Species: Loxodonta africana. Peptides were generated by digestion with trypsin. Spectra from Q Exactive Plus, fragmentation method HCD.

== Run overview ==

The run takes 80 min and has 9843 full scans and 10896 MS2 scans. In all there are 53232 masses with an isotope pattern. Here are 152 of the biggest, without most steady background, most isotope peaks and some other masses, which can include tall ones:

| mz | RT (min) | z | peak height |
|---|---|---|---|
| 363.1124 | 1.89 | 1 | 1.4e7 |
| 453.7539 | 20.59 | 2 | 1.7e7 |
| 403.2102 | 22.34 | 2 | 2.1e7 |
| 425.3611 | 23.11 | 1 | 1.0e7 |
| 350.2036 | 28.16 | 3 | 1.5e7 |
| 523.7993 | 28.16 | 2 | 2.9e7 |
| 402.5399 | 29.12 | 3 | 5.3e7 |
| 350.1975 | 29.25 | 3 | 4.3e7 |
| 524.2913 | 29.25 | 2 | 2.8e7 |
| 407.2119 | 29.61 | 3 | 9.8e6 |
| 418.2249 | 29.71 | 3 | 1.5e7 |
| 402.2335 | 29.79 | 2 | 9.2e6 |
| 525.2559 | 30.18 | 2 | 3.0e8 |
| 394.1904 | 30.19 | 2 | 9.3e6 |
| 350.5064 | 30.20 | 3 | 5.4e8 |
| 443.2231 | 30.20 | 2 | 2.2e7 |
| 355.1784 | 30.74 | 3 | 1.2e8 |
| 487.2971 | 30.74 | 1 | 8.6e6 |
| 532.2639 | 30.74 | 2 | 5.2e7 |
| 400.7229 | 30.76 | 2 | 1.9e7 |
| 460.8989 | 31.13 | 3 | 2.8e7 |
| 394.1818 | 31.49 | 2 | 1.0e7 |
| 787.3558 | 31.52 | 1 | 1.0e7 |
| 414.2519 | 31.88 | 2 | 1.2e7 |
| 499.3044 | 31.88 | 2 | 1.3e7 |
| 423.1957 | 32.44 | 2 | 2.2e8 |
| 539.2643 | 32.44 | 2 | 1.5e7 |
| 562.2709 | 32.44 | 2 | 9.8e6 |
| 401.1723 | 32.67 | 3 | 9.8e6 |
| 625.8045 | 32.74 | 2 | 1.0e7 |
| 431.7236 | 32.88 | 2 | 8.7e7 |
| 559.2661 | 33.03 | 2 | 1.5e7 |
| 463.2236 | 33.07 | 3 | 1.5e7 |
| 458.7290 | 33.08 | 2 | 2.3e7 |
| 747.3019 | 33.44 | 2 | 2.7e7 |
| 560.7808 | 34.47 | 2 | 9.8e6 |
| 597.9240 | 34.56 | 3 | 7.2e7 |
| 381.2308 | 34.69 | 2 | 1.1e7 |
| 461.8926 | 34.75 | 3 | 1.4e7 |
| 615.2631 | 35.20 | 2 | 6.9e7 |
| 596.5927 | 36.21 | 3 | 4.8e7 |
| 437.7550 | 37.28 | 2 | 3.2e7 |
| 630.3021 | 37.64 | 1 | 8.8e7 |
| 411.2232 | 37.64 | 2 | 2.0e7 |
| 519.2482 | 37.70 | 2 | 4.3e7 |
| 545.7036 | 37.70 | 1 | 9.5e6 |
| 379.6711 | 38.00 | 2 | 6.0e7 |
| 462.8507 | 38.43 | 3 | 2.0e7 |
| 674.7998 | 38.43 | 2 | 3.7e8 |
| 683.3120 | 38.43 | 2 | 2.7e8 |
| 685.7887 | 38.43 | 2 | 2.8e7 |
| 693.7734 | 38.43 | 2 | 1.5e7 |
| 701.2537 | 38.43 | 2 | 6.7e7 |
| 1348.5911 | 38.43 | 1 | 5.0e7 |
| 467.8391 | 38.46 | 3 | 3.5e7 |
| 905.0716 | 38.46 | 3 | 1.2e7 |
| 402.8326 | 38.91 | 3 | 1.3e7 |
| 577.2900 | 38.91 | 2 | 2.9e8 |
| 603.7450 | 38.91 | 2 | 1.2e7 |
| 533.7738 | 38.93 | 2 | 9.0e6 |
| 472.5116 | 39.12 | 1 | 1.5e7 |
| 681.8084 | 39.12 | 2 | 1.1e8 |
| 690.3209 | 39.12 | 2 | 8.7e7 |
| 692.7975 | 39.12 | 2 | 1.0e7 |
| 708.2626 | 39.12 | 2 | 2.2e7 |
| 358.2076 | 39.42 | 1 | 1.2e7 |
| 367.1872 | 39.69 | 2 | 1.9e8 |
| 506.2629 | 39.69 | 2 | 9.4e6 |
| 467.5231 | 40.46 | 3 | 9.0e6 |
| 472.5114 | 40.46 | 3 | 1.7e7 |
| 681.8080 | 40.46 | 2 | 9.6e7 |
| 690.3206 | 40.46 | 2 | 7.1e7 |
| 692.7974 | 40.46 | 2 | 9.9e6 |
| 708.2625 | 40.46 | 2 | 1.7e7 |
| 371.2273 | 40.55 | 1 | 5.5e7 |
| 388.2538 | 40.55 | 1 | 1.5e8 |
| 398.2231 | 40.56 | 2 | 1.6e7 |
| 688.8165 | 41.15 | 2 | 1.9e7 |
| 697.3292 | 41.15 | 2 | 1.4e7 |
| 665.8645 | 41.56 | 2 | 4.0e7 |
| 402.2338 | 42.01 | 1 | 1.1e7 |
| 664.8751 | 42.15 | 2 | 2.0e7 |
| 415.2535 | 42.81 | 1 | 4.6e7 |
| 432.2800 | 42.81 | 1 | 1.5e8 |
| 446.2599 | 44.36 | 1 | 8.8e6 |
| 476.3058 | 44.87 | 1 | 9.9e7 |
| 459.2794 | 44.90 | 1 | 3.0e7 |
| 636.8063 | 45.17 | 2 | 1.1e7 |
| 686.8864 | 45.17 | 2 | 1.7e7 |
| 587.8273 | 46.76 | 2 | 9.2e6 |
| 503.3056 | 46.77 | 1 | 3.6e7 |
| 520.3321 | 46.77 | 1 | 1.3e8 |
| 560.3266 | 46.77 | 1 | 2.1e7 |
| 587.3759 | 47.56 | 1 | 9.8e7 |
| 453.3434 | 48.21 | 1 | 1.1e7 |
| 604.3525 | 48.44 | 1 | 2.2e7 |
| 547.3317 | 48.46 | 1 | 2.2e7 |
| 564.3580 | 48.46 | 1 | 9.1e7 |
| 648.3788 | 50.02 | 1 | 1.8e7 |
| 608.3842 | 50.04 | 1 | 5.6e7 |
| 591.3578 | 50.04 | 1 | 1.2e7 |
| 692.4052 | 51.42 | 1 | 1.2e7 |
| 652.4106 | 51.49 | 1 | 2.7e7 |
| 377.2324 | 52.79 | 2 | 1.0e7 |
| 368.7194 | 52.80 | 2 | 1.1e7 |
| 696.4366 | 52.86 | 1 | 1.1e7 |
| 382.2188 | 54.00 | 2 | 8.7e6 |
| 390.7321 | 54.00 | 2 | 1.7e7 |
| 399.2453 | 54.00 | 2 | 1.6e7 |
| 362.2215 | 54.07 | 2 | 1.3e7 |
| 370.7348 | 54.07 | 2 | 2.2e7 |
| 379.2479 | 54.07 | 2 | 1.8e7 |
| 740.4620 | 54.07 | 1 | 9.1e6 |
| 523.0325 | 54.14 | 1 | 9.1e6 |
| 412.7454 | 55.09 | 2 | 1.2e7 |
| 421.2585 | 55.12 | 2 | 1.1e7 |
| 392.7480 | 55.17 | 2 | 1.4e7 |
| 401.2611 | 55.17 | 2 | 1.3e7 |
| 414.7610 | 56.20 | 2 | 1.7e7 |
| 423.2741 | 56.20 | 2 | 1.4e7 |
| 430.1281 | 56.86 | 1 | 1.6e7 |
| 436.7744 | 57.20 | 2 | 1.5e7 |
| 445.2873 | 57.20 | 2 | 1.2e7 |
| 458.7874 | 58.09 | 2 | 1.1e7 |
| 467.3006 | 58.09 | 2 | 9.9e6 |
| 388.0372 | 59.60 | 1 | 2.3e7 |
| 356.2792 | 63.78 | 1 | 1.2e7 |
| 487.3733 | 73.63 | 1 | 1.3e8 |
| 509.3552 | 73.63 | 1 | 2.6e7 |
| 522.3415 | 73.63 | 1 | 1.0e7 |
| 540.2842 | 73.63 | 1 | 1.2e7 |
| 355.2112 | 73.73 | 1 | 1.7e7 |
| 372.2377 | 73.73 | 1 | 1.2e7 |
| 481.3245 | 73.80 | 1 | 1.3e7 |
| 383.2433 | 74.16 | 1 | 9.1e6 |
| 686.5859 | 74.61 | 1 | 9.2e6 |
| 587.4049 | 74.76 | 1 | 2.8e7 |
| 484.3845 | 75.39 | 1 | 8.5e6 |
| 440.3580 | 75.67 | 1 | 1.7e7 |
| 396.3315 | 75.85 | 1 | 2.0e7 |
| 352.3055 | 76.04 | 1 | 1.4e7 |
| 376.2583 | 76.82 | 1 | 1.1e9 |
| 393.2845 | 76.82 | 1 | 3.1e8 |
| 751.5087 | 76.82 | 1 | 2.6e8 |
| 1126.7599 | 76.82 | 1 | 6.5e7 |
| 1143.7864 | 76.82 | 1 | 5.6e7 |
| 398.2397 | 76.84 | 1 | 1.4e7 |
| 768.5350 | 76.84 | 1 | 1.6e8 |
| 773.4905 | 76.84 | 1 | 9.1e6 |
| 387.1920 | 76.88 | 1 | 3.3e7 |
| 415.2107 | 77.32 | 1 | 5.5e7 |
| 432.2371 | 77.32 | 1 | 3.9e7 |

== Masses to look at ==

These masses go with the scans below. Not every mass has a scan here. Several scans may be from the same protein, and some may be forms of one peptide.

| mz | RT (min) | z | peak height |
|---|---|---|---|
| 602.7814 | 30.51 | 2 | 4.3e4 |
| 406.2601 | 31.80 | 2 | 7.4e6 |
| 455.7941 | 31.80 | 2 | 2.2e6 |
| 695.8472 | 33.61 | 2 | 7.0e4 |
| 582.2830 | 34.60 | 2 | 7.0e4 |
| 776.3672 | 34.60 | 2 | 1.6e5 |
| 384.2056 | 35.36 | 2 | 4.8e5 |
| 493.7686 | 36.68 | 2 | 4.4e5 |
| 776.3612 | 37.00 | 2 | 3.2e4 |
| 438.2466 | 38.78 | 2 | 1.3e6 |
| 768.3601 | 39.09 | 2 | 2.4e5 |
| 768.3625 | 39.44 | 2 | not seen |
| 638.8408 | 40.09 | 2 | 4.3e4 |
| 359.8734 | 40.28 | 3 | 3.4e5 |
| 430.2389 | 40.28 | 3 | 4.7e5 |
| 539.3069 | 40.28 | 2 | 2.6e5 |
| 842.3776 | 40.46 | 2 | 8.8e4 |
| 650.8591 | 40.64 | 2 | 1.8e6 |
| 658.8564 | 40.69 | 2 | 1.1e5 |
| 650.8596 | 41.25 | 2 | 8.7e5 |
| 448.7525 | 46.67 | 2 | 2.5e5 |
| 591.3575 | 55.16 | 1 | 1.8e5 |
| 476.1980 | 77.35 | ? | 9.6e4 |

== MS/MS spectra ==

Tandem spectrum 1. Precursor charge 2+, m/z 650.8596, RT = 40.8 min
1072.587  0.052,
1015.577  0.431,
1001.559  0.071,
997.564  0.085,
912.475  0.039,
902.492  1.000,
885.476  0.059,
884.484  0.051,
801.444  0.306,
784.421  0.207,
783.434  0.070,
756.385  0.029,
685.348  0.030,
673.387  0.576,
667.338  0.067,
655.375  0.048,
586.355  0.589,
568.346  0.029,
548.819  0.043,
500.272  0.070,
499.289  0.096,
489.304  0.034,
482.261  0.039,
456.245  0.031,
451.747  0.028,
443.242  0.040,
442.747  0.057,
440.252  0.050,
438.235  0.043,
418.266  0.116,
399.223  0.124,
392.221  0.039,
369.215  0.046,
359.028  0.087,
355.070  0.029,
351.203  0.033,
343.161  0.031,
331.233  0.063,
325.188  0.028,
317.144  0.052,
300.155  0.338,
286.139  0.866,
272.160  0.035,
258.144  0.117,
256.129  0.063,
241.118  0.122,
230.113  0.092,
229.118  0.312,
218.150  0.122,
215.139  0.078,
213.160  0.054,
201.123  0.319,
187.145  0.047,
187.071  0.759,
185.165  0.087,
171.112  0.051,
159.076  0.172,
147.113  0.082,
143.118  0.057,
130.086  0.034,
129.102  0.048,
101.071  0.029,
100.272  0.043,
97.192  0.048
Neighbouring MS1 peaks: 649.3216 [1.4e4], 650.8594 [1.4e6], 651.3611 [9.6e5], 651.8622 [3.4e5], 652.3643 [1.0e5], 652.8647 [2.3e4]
Rank 1: DIGLTQSPASLAK
Match confidence: 75%
Annotation: 101.071 [Imm-Q] | 129.102 [y1-H2O] | 130.086 [y1-NH3] | 143.118 [internal-IG-CO] | 147.113 [y1] | 159.076 [internal-AS] | 171.112 [internal-IG] | 187.145 [internal-LT-CO] | 201.123 [a2] | 215.139 [internal-LT] | 218.150 [y2] | 229.118 [b2] | 230.113 [internal-TQ] | 256.129 [internal-SPA] | 258.144 [a3] | 272.160 [internal-GLT] | 286.139 [b3] | 317.144 [internal-TQS] | 331.233 [y3] | 343.161 [internal-SPAS] | 369.215 [internal-PASL] | 392.221 [y8-H2O^2] | 399.223 [b4] | 418.266 [y4] | 440.252 [internal-PASLA] | 442.747 [y9-H2O^2] | 451.747 [y9^2] | 482.261 [b5-H2O] | 489.304 [y5] | 499.289 [y10-H2O^2] | 500.272 [b5] | 568.346 [y6-H2O] | 586.355 [y6] | 655.375 [y7-H2O] | 673.387 [y7] | 783.434 [y8-H2O] | 784.421 [y8-NH3] | 801.444 [y8] | 884.484 [y9-H2O] | 902.492 [y9] | 997.564 [y10-H2O] | 1015.577 [y10]

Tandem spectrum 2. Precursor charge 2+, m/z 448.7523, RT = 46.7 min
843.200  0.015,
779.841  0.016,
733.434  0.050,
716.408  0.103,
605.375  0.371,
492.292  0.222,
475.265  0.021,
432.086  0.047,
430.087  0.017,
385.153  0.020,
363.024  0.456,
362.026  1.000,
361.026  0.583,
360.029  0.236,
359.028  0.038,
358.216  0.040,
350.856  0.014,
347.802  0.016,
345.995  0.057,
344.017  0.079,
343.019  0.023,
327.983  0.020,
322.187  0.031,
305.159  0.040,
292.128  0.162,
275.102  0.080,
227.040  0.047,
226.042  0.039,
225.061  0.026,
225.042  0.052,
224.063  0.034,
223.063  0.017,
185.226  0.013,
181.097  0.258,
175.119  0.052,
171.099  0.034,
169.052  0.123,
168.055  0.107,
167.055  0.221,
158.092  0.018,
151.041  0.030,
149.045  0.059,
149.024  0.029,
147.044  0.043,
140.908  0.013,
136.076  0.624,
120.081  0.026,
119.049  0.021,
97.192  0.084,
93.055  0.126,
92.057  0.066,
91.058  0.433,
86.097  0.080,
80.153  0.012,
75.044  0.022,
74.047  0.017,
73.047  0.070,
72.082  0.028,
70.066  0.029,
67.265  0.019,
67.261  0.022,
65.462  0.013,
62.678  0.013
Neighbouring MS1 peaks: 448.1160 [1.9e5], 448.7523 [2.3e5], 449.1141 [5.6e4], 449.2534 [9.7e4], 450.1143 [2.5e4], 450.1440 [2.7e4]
Rank 1: YQIGLFR
Match confidence: 99%
Protein: Ovalbumin (SERPINB14, P01012, Gallus gallus), a common contaminant
Annotation: 86.097 [Imm-L/I] | 120.081 [Imm-F] | 136.076 [Imm-Y] | 158.092 [y1-NH3] | 175.119 [y1] | 275.102 [b2-NH3] | 292.128 [b2] | 305.159 [y2-NH3] | 322.187 [y2] | 475.265 [y4-NH3] | 492.292 [y4] | 605.375 [y5] | 716.408 [y6-NH3] | 733.434 [y6]

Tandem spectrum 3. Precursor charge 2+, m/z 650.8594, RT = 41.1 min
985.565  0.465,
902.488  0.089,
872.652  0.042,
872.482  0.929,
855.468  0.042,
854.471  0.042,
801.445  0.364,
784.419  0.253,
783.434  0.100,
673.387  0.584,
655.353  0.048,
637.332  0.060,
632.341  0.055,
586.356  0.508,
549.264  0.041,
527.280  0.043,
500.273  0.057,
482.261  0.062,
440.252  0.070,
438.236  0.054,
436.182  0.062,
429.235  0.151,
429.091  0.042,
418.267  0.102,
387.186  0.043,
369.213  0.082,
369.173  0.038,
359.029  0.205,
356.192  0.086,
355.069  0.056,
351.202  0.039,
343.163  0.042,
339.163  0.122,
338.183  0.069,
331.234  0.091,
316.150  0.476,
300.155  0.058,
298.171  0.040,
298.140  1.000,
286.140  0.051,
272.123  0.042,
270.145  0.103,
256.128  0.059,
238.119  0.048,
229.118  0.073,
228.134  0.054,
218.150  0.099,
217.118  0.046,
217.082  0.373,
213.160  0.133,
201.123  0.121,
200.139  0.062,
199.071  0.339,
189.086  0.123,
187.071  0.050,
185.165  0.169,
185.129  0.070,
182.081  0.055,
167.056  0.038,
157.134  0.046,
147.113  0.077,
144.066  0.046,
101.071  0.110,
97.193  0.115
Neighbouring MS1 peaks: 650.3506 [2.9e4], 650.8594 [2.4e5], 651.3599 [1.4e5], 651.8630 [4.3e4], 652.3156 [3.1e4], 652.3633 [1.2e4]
Rank 1: DIGLTQSPASLAK
Match confidence: 75%
Annotation: 101.071 [Imm-Q] | 147.113 [y1] | 200.139 [y2-H2O] | 201.123 [a2] | 218.150 [y2] | 229.118 [b2] | 238.119 [internal-SPA-H2O] | 256.128 [internal-SPA] | 286.140 [b3] | 331.234 [y3] | 343.163 [internal-SPAS] | 369.213 [internal-PASL] | 418.267 [y4] | 440.252 [internal-PASLA] | 482.261 [b5-H2O] | 500.273 [b5] | 586.356 [y6] | 673.387 [y7] | 783.434 [y8-H2O] | 784.419 [y8-NH3] | 801.445 [y8] | 902.488 [y9]

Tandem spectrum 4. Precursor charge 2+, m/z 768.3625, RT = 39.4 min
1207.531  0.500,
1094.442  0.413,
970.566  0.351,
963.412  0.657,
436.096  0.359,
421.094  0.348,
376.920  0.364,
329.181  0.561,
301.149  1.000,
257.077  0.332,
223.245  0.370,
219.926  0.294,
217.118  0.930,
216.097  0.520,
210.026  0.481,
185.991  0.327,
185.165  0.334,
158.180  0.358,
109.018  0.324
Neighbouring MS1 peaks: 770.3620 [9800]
Rank 1: NTILMN[Deamidated]GQC[Carbamidomethyl]QEVK
Match confidence: 75%
Protein: Lipocalin 1 (LCN1, G3TP48), if the peptide is right
Annotation: 216.097 [b2] | 329.181 [b3] | 963.412 [y8] | 1094.442 [y9] | 1207.531 [y10]

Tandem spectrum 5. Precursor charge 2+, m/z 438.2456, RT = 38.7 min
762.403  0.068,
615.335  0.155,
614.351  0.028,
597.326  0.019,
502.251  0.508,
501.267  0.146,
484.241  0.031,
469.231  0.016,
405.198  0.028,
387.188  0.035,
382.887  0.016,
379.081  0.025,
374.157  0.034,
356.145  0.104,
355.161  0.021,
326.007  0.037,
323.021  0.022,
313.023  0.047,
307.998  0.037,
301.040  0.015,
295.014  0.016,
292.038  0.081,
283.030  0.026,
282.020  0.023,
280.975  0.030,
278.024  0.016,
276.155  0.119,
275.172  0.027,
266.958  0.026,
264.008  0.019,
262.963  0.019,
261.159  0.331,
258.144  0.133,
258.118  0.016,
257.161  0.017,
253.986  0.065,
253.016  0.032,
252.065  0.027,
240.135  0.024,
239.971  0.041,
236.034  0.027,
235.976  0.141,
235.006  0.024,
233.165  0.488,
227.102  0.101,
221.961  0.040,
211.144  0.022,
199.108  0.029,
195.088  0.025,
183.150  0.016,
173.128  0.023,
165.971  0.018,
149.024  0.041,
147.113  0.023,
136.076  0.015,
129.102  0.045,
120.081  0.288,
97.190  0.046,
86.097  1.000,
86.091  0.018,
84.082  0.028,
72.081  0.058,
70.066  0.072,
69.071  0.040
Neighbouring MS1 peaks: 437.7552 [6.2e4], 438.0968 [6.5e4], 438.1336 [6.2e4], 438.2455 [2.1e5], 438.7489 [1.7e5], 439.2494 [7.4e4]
Rank 1: IFIPEQ[Deamidated]K
Match confidence: 90%
Protein: Lipocalin 1 (LCN1, G3TP48)
Annotation: 70.066 [Imm-P] | 84.082 [Imm-K-NH3] | 86.097 [Imm-L/I] | 120.081 [Imm-F] | 129.102 [y1-H2O] | 147.113 [y1] | 183.150 [internal-IP-CO] | 199.108 [internal-PE-CO] | 211.144 [internal-IP] | 227.102 [internal-PE] | 233.165 [a2] | 258.144 [y2-H2O] | 261.159 [b2] | 276.155 [y2] | 356.145 [internal-PEQ[Deamidated]] | 387.188 [y3-H2O] | 405.198 [y3] | 469.231 [internal-IPEQ[Deamidated]] | 484.241 [y4-H2O] | 502.251 [y4] | 597.326 [y5-H2O] | 615.335 [y5] | 762.403 [y6]

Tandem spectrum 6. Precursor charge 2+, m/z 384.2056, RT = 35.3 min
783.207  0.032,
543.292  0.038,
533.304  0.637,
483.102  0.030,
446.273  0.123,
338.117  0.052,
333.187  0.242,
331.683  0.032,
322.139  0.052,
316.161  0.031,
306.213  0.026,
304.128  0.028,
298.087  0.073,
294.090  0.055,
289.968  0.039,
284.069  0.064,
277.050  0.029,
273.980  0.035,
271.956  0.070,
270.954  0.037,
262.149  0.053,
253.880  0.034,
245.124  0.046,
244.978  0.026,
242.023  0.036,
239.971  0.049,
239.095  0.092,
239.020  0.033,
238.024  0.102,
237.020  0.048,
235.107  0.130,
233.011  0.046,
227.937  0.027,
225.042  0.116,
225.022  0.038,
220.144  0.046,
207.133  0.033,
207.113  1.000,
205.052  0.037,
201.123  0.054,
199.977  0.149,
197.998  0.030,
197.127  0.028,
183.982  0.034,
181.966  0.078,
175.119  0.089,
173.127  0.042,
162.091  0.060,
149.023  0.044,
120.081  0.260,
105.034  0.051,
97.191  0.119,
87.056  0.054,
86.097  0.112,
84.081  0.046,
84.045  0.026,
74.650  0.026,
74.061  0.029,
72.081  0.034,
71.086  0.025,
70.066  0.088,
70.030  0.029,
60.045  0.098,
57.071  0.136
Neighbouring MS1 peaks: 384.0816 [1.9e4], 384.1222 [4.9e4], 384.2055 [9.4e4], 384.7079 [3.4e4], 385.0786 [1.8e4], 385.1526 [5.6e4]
Rank 1: SFSLASR
Match confidence: 98%
Protein: Ovalbumin (SERPINB14, P01012, Gallus gallus), a common contaminant
Annotation: 60.045 [a1] | 86.097 [Imm-L/I] | 120.081 [Imm-F] | 173.127 [internal-SL-CO] | 175.119 [y1] | 201.123 [internal-SL] | 207.113 [a2] | 235.107 [b2] | 245.124 [y2-NH3] | 262.149 [y2] | 304.128 [b3-H2O] | 316.161 [y3-NH3] | 322.139 [b3] | 331.683 [y6-H2O^2] | 333.187 [y3] | 446.273 [y4] | 533.304 [y5]

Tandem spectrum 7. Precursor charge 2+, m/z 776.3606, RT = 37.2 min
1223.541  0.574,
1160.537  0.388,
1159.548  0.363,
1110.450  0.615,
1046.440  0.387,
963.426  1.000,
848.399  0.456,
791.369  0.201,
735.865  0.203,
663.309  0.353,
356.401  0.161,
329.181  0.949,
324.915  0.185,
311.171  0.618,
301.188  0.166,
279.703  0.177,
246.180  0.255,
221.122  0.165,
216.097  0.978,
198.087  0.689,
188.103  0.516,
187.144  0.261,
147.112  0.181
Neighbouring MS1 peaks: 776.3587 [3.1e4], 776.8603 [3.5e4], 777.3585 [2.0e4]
Rank 1: NTILM[Oxidation]N[Deamidated]GQC[Carbamidomethyl]QEVK
Match confidence: 99%
Protein: Lipocalin 1 (LCN1, G3TP48)
Annotation: 147.112 [y1] | 188.103 [a2] | 198.087 [b2-H2O] | 216.097 [b2] | 246.180 [y2] | 301.188 [a3] | 311.171 [b3-H2O] | 329.181 [b3] | 663.309 [y5] | 791.369 [y6] | 848.399 [y7] | 963.426 [y8] | 1110.450 [y9] | 1223.541 [y10]

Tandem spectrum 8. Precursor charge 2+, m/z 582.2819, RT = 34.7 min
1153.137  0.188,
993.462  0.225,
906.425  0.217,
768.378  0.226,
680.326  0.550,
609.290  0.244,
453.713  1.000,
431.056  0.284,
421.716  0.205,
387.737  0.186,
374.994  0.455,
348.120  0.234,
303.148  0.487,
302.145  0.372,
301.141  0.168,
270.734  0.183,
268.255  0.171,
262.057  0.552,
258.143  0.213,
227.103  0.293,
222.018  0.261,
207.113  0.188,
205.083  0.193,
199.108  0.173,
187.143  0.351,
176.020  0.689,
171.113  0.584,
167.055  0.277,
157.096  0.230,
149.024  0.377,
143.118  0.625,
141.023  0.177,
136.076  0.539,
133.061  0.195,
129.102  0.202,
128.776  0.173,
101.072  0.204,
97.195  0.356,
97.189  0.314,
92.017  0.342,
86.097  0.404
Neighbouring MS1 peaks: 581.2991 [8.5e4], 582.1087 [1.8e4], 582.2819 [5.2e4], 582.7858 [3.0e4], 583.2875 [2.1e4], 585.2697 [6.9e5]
Rank 1: AVSPEASDM[Oxidation]LK
Match confidence: 60%
Protein: SCP domain-containing protein (G3SMR6), if the peptide is right
Annotation: 86.097 [Imm-L/I] | 129.102 [y1-H2O] | 143.118 [a2] | 171.113 [b2] | 258.143 [b3] | 421.716 [y8-CH4SO^2] | 453.713 [y8^2] | 609.290 [y5] | 680.326 [y6] | 906.425 [y8] | 993.462 [y9]

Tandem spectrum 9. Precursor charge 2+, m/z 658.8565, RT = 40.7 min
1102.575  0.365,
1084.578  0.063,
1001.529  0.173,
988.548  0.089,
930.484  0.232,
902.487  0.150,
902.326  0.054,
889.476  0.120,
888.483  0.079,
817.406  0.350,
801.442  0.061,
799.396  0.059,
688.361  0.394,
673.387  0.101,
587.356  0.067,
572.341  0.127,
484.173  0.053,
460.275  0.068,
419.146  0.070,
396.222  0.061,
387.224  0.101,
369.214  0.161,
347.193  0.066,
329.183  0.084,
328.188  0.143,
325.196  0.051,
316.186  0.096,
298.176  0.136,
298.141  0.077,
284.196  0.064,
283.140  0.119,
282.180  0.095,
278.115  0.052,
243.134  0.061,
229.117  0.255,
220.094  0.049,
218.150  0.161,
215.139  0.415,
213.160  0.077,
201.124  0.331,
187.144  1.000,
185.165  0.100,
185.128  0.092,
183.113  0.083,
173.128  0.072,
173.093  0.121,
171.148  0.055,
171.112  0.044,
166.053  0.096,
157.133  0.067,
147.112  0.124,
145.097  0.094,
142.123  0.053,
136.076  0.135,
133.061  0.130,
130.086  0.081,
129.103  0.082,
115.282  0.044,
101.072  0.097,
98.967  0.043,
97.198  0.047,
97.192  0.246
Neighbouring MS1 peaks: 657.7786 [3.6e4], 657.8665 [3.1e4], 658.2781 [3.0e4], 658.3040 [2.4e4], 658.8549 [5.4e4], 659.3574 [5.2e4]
Rank 1: TITALEGGNLEAK
Match confidence: 99%
Protein: Lipocalin 1 (LCN1, G3TP48)
Annotation: 129.103 [y1-H2O] | 130.086 [y1-NH3] | 145.097 [internal-TA-CO] | 147.112 [y1] | 157.133 [internal-AL-CO] | 173.093 [internal-TA] | 185.128 [internal-AL] | 187.144 [a2] | 201.124 [y2-NH3] | 215.139 [b2] | 218.150 [y2] | 243.134 [internal-LE] | 298.176 [b3-H2O] | 316.186 [b3] | 329.183 [y3-H2O] | 347.193 [y3] | 369.214 [b4-H2O] | 387.224 [b4] | 460.275 [y4] | 688.361 [y7] | 799.396 [y8-H2O] | 817.406 [y8] | 930.484 [y9] | 1001.529 [y10] | 1102.575 [y11]

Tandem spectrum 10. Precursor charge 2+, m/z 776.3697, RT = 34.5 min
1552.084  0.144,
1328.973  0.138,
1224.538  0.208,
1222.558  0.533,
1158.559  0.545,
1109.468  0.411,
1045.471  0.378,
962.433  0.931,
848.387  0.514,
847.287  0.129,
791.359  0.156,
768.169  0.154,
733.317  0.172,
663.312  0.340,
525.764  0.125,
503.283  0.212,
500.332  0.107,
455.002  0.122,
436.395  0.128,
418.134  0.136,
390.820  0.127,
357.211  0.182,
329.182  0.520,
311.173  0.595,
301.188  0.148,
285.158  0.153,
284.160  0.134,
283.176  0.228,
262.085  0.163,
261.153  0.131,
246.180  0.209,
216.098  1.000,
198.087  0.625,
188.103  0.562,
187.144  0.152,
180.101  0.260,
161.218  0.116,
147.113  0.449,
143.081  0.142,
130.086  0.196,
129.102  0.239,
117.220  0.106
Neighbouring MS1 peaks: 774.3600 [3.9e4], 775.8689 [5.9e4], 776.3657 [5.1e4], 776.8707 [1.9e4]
Rank 1: NTILM[Oxidation]NGQC[Carbamidomethyl]QEVK selected as M+1
Match confidence: 99%
Protein: Lipocalin 1 (LCN1, G3TP48)
Annotation: 129.102 [y1-H2O] | 130.086 [y1-NH3] | 147.113 [y1] | 188.103 [a2] | 198.087 [b2-H2O] | 216.098 [b2] | 246.180 [y2] | 262.085 [internal-M[Oxidation]N] | 301.188 [a3] | 311.173 [b3-H2O] | 329.182 [b3] | 357.211 [y3-H2O] | 503.283 [y4] | 663.312 [y5] | 848.387 [y7] | 962.433 [y8] | 1045.471 [y9-CH4SO] | 1109.468 [y9] | 1158.559 [y10-CH4SO] | 1222.558 [y10]

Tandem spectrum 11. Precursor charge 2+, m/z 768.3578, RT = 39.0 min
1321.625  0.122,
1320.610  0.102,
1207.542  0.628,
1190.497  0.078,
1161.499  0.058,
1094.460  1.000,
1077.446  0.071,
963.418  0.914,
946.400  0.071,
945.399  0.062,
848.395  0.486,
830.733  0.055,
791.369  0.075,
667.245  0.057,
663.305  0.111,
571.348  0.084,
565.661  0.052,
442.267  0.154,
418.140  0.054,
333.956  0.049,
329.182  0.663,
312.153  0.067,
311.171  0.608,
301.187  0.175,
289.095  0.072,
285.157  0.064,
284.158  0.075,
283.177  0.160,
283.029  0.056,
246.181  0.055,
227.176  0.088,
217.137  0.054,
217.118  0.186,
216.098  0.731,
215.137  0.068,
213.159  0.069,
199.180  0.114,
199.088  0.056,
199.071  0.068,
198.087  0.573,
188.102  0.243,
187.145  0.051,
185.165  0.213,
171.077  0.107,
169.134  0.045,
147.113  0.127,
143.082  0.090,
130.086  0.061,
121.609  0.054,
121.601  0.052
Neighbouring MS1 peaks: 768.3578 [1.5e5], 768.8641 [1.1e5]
Against scan 7, the neutral mass is about 16.01 Da lighter. Shared peaks include that scan's b2, b3, y1, y2, y5, y6, y7 and y8. Shifted by that mass: scan 7's y9 to 1094.460, y10 to 1207.542.
Rank 1: NTILMN[Deamidated]GQC[Carbamidomethyl]QEVK
Match confidence: 99%
Protein: Lipocalin 1 (LCN1, G3TP48)
Annotation: 130.086 [y1-NH3] | 147.113 [y1] | 187.145 [internal-TI-CO] | 188.102 [a2] | 198.087 [b2-H2O] | 199.071 [b2-NH3] | 199.180 [internal-IL-CO] | 215.137 [internal-TI] | 216.098 [b2] | 227.176 [internal-IL] | 246.181 [y2] | 289.095 [internal-QC[Carbamidomethyl]] | 301.187 [a3] | 311.171 [b3-H2O] | 312.153 [b3-NH3] | 329.182 [b3] | 418.140 [internal-C[Carbamidomethyl]QE] | 442.267 [b4] | 663.305 [y5] | 791.369 [y6] | 848.395 [y7] | 945.399 [y8-H2O] | 946.400 [y8-NH3] | 963.418 [y8] | 1094.460 [y9] | 1161.499 [b10] | 1207.542 [y10]

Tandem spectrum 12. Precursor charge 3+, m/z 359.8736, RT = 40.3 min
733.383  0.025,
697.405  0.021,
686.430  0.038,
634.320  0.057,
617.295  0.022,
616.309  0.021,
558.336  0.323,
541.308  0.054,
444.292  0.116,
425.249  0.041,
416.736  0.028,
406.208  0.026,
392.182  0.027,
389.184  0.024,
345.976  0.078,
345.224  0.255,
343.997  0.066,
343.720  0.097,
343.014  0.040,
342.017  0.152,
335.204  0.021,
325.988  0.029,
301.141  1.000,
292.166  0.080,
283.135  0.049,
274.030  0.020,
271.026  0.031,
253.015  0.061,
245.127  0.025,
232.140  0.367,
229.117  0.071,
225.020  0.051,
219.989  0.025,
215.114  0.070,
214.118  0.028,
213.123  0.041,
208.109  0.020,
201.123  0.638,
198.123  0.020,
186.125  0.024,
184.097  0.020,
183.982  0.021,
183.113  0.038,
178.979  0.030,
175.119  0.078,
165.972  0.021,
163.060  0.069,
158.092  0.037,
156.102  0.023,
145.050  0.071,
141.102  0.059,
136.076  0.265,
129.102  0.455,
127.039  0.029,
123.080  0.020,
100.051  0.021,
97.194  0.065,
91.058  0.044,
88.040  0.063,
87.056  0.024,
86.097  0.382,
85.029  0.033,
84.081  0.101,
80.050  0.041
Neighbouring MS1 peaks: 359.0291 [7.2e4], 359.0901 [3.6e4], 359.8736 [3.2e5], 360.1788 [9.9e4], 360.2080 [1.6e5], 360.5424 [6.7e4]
Rank 1: DLYKNVLGR
Match confidence: 99%
Protein: Lipocalin 1 (LCN1, G3TP48)
Annotation: 84.081 [Imm-K-NH3] | 86.097 [Imm-L/I] | 87.056 [Imm-N] | 88.040 [a1] | 136.076 [Imm-Y] | 158.092 [y1-NH3] | 175.119 [y1] | 186.125 [internal-NV-CO] | 201.123 [a2] | 214.118 [internal-NV] | 215.114 [y2-NH3] | 229.117 [b2] | 232.140 [y2] | 292.166 [internal-YK] | 335.204 [y6-NH3^2] | 343.720 [y6^2] | 345.224 [y3] | 392.182 [b3] | 406.208 [internal-YKN] | 416.736 [y7-NH3^2] | 425.249 [y7^2] | 444.292 [y4] | 541.308 [y5-NH3] | 558.336 [y5] | 616.309 [b5-H2O] | 617.295 [b5-NH3] | 634.320 [b5] | 686.430 [y6] | 733.383 [b6]

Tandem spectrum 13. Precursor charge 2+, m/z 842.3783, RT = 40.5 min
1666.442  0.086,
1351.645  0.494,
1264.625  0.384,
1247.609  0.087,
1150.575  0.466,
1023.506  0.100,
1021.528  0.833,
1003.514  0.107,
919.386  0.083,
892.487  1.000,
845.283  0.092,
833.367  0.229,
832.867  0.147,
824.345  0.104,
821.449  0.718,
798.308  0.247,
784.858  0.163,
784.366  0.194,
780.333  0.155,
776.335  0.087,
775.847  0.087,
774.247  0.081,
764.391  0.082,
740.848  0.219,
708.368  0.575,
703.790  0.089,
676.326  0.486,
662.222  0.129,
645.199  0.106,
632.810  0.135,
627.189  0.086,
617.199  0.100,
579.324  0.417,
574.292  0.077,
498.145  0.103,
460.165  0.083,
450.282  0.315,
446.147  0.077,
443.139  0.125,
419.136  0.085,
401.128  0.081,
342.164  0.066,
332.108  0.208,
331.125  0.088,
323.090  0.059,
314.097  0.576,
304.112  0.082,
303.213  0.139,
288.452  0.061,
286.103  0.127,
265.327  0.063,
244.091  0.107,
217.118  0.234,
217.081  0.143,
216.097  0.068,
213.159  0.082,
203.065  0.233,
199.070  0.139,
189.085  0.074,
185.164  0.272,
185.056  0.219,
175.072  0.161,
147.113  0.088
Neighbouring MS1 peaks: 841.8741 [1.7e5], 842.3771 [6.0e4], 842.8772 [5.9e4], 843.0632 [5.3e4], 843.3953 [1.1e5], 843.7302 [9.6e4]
Rank 1: DSESNEEALEEFRK selected as M+1
Match confidence: 99%
Protein: Lipocalin 1 (LCN1, G3TP48)
Annotation: 147.113 [y1] | 175.072 [a2] | 185.056 [b2-H2O] | 189.085 [internal-SE-CO] | 199.070 [internal-SE-H2O] | 203.065 [b2] | 216.097 [internal-NE-CO] | 217.081 [internal-SE] | 244.091 [internal-NE] | 303.213 [y2] | 304.112 [a3] | 314.097 [b3-H2O] | 331.125 [internal-ESN] | 332.108 [b3] | 401.128 [b4-H2O] | 419.136 [b4] | 450.282 [y3] | 460.165 [internal-ESNE] | 579.324 [y4] | 632.810 [y10^2] | 645.199 [b6-NH3] | 662.222 [b6] | 676.326 [y11^2] | 708.368 [y5] | 740.848 [y12^2] | 774.247 [b7-NH3] | 775.847 [y13-NH3^2] | 784.366 [y13^2] | 821.449 [y6] | 832.867 [prec-H2O^2] | 833.367 [prec-NH3^2] | 845.283 [b8-NH3] | 892.487 [y7] | 1003.514 [y8-H2O] | 1021.528 [y8] | 1150.575 [y9] | 1264.625 [y10] | 1351.645 [y11]

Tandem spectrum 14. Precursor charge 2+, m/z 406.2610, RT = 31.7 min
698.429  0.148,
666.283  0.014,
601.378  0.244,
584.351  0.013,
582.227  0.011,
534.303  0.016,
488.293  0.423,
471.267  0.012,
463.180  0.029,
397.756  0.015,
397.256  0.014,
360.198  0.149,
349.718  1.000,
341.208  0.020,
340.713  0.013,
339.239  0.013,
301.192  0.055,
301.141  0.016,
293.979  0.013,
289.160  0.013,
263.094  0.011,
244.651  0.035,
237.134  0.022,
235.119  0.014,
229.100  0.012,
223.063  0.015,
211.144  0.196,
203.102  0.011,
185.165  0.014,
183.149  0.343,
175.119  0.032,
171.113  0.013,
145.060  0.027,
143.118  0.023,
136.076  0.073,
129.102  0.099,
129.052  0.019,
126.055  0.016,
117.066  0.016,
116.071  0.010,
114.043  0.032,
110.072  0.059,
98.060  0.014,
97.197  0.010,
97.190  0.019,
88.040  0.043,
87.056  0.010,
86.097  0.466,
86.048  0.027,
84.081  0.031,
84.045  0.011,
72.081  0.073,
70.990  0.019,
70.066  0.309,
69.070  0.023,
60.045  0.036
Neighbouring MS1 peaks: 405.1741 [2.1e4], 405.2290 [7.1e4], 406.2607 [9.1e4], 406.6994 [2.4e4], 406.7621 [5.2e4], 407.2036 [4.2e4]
Rank 1: IPIKANR
Match confidence: 99%
Protein: Prolactin-induced protein (PIP, G5E6U7)
Annotation: 70.066 [Imm-P] | 84.081 [Imm-K-NH3] | 86.097 [Imm-L/I] | 87.056 [Imm-N] | 175.119 [y1] | 183.149 [a2] | 211.144 [b2] | 244.651 [y4^2] | 289.160 [y2] | 301.192 [y5^2] | 339.239 [internal-PIK] | 341.208 [y6-NH3^2] | 349.718 [y6^2] | 360.198 [y3] | 397.256 [prec-H2O^2] | 471.267 [y4-NH3] | 488.293 [y4] | 584.351 [y5-NH3] | 601.378 [y5] | 698.429 [y6]

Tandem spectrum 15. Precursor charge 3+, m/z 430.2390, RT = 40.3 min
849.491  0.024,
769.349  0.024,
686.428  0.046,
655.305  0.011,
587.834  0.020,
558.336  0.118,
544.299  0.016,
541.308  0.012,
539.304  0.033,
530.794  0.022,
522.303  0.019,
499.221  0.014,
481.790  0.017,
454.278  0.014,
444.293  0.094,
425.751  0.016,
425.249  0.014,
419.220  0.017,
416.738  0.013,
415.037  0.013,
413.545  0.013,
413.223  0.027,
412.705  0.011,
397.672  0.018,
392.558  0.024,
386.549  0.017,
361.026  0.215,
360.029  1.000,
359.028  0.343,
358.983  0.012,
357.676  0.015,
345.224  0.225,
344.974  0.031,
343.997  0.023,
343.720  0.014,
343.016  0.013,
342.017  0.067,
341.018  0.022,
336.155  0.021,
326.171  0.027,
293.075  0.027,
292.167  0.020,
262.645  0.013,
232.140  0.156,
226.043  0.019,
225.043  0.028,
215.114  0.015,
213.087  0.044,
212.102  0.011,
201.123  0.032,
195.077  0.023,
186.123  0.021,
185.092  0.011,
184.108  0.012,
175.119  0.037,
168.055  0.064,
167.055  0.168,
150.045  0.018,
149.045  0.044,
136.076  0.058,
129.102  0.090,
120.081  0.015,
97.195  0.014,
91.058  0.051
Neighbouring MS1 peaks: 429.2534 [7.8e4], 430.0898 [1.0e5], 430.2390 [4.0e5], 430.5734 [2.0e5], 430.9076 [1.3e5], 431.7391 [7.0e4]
Against scan 12, the neutral mass is about 211.10 Da heavier. The two peak together, so the shorter may have broken off the longer in the ion source. The peaks in common include that scan's y1, y2, y3, y4, y5, y6, y6^2 and y7^2.
Rank 1: NPDLYKNVLGR
Match confidence: 99%
Protein: Lipocalin 1 (LCN1, G3TP48)
Annotation: 136.076 [Imm-Y] | 175.119 [y1] | 184.108 [a2] | 195.077 [b2-NH3] | 212.102 [b2] | 215.114 [y2-NH3] | 232.140 [y2] | 326.171 [internal-PDL] | 343.720 [y6^2] | 345.224 [y3] | 357.676 [b6-NH3^2] | 416.738 [y7-NH3^2] | 425.249 [y7^2] | 444.293 [y4] | 481.790 [y8^2] | 530.794 [y9-NH3^2] | 539.304 [y9^2] | 541.308 [y5-NH3] | 558.336 [y5] | 587.834 [y10^2] | 686.428 [y6] | 849.491 [y7]

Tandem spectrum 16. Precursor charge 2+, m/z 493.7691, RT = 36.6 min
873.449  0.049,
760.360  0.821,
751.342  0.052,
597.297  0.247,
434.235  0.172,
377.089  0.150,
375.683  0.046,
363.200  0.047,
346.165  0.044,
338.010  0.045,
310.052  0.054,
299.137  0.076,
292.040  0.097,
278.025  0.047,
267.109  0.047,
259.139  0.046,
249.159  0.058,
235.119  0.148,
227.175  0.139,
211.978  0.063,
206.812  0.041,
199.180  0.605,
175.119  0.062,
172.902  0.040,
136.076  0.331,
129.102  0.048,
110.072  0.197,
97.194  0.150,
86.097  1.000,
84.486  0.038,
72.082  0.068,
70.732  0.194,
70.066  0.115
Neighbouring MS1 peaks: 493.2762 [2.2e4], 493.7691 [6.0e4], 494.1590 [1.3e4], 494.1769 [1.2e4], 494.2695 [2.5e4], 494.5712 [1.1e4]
Rank 1: LIYYASTR
Match confidence: 99%
Protein: Ig-like domain-containing protein (G3ULD5)
Annotation: 86.097 [Imm-L/I] | 136.076 [Imm-Y] | 175.119 [y1] | 199.180 [a2] | 227.175 [b2] | 259.139 [y2-NH3] | 363.200 [y3] | 434.235 [y4] | 597.297 [y5] | 760.360 [y6] | 873.449 [y7]

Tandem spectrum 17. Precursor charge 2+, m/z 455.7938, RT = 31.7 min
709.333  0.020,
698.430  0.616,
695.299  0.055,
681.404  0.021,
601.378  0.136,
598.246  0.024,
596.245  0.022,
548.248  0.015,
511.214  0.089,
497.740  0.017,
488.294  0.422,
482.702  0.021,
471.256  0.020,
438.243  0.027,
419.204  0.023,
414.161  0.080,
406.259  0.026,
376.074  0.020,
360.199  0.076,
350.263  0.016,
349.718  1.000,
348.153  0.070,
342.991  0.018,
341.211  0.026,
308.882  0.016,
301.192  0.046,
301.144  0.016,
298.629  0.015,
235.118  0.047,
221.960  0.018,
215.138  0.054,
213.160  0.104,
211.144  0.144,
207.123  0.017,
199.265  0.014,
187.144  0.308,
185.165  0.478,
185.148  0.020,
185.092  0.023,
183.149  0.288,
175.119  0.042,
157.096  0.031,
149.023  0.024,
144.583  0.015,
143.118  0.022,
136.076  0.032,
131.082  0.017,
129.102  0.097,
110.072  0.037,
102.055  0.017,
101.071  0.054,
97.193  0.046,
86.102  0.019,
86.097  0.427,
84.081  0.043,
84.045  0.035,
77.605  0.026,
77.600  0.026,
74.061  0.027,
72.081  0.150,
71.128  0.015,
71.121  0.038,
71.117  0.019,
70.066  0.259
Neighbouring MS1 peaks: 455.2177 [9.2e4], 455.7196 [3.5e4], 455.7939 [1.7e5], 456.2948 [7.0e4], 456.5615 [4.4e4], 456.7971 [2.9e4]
Compared with scan 14, the neutral mass is about 99.07 Da heavier. The two peak together, so the shorter may have broken off the longer in the ion source. The peaks in common include scan 14's y1, y3, y4, y5, y5^2, y6 and y6^2.
Rank 1: VIPIKANR
Match confidence: 99%
Protein: Prolactin-induced protein (PIP, G5E6U7)
Annotation: 70.066 [Imm-P] | 72.081 [Imm-V] | 84.081 [Imm-K-NH3] | 86.097 [Imm-L/I] | 175.119 [y1] | 183.149 [internal-IP-CO] | 185.165 [a2] | 211.144 [internal-IP] | 213.160 [b2] | 301.192 [y5^2] | 349.718 [y6^2] | 360.199 [y3] | 406.259 [y7^2] | 488.294 [y4] | 601.378 [y5] | 681.404 [y6-NH3] | 698.430 [y6]

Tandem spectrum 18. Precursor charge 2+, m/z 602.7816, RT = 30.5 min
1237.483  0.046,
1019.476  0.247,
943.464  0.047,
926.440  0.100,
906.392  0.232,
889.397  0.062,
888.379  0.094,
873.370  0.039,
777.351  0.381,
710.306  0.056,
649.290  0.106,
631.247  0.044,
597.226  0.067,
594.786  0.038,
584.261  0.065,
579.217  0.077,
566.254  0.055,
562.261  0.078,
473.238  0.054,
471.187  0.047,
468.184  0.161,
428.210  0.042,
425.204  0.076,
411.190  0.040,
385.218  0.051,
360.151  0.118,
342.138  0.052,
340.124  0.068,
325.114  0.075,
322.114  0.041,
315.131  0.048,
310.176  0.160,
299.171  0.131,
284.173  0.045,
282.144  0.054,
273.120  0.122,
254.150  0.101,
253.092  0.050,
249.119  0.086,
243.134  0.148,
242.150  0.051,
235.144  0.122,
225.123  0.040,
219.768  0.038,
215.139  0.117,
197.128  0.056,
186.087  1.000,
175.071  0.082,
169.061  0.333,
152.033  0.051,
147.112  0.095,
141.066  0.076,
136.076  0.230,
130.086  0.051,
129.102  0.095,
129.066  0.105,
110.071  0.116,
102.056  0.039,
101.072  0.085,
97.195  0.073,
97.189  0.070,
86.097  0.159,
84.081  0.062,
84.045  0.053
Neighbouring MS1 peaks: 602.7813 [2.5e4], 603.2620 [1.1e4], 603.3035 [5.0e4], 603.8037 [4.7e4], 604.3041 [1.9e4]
Rank 1: GQLEGASHDYK
Match confidence: 99%
Protein: Prolactin-induced protein (PIP, G5E6U7)
Annotation: 84.045 [Imm-E-H2O] | 84.081 [Imm-K-NH3] | 86.097 [Imm-L/I] | 101.072 [Imm-Q] | 102.056 [Imm-E] | 110.071 [Imm-H] | 129.066 [internal-GA] | 129.102 [y1-H2O] | 130.086 [y1-NH3] | 136.076 [Imm-Y] | 147.112 [y1] | 169.061 [b2-NH3] | 186.087 [b2] | 215.139 [internal-LE-CO] | 225.123 [internal-LE-H2O] | 242.150 [internal-QL] | 243.134 [internal-LE] | 253.092 [internal-HD] | 282.144 [b3-NH3] | 299.171 [b3] | 310.176 [y2] | 322.114 [internal-SHD-H2O] | 340.124 [internal-SHD] | 411.190 [b4-NH3] | 425.204 [y3] | 428.210 [b4] | 562.261 [y4] | 649.290 [y5] | 777.351 [y7] | 888.379 [y8-H2O] | 906.392 [y8] | 1019.476 [y9]

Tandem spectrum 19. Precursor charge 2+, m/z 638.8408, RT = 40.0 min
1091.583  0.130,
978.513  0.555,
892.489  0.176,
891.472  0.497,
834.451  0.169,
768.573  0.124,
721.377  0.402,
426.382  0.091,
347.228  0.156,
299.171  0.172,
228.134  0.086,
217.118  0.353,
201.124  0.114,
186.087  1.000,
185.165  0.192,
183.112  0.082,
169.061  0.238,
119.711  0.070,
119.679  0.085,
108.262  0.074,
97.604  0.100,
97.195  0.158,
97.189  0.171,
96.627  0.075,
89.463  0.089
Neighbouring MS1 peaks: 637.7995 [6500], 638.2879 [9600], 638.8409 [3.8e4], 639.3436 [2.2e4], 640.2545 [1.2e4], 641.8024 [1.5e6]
Rank 1: ANLSGISSAESLK
Match confidence: 99%
Protein: Ovalbumin (SERPINB14, P01012, Gallus gallus), a common contaminant
Annotation: 169.061 [b2-NH3] | 183.112 [internal-LS-H2O] | 186.087 [b2] | 201.124 [internal-LS] | 228.134 [internal-NL] | 299.171 [b3] | 347.228 [y3] | 721.377 [y7] | 834.451 [y8] | 891.472 [y9] | 978.513 [y10] | 1091.583 [y11]

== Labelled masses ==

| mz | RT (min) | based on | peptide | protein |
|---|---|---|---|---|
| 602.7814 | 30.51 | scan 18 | GQLEGASHDYK | PIP |
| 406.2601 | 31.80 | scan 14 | IPIKANR | PIP |
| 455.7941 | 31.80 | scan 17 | VIPIKANR | PIP |
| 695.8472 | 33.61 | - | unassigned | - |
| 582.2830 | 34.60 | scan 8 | AVSPEASDM[Oxidation]LK (uncertain) | SCP domain-containing protein (G3SMR6), if the peptide is right |
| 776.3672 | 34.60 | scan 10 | NTILM[Oxidation]NGQC[Carbamidomethyl]QEVK selected as M+1 | LCN1 |
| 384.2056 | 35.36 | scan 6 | SFSLASR | SERPINB14 of Gallus gallus, a contaminant |
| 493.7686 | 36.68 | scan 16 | LIYYASTR | Ig-like domain-containing protein (G3ULD5) |
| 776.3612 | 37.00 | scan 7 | NTILM[Oxidation]N[Deamidated]GQC[Carbamidomethyl]QEVK | LCN1 |
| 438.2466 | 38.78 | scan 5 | IFIPEQ[Deamidated]K | LCN1 |
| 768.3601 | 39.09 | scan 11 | NTILMN[Deamidated]GQC[Carbamidomethyl]QEVK | LCN1 |
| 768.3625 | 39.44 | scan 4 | NTILMN[Deamidated]GQC[Carbamidomethyl]QEVK (uncertain) | LCN1, if the peptide is right |
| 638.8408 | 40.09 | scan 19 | ANLSGISSAESLK | SERPINB14 of Gallus gallus, a contaminant |
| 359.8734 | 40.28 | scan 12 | DLYKNVLGR | LCN1 |
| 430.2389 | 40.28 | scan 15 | NPDLYKNVLGR | LCN1 |
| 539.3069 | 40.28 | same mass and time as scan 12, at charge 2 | DLYKNVLGR | LCN1 |
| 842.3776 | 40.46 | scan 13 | DSESNEEALEEFRK selected as M+1 | LCN1 |
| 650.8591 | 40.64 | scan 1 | DIGLTQSPASLAK (uncertain) | - |
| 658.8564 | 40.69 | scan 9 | TITALEGGNLEAK | LCN1 |
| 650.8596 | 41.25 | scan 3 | DIGLTQSPASLAK (uncertain) | - |
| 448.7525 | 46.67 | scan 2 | YQIGLFR | SERPINB14 of Gallus gallus, a contaminant |
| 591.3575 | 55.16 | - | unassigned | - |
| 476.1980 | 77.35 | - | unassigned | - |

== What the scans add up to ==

- Scans 2, 6 and 19: 3 peptides of Ovalbumin (SERPINB14, P01012, Gallus gallus), a common contaminant. These scans cover residues 99-105, 213-219 and 311-323 of its 386 residues.
- Scans 5, 7, 9, 10, 11, 12, 13 and 15: 6 peptides of Lipocalin 1 (LCN1, G3TP48). These scans cover residues 21-31, 55-80, 134-147 and 159-165 of its 173 residues. Scan 4 may belong here too.
- Scans 14, 17 and 18: 3 peptides of Prolactin-induced protein (PIP, G5E6U7). These scans cover residues 77-87 and 131-138 of its 148 residues.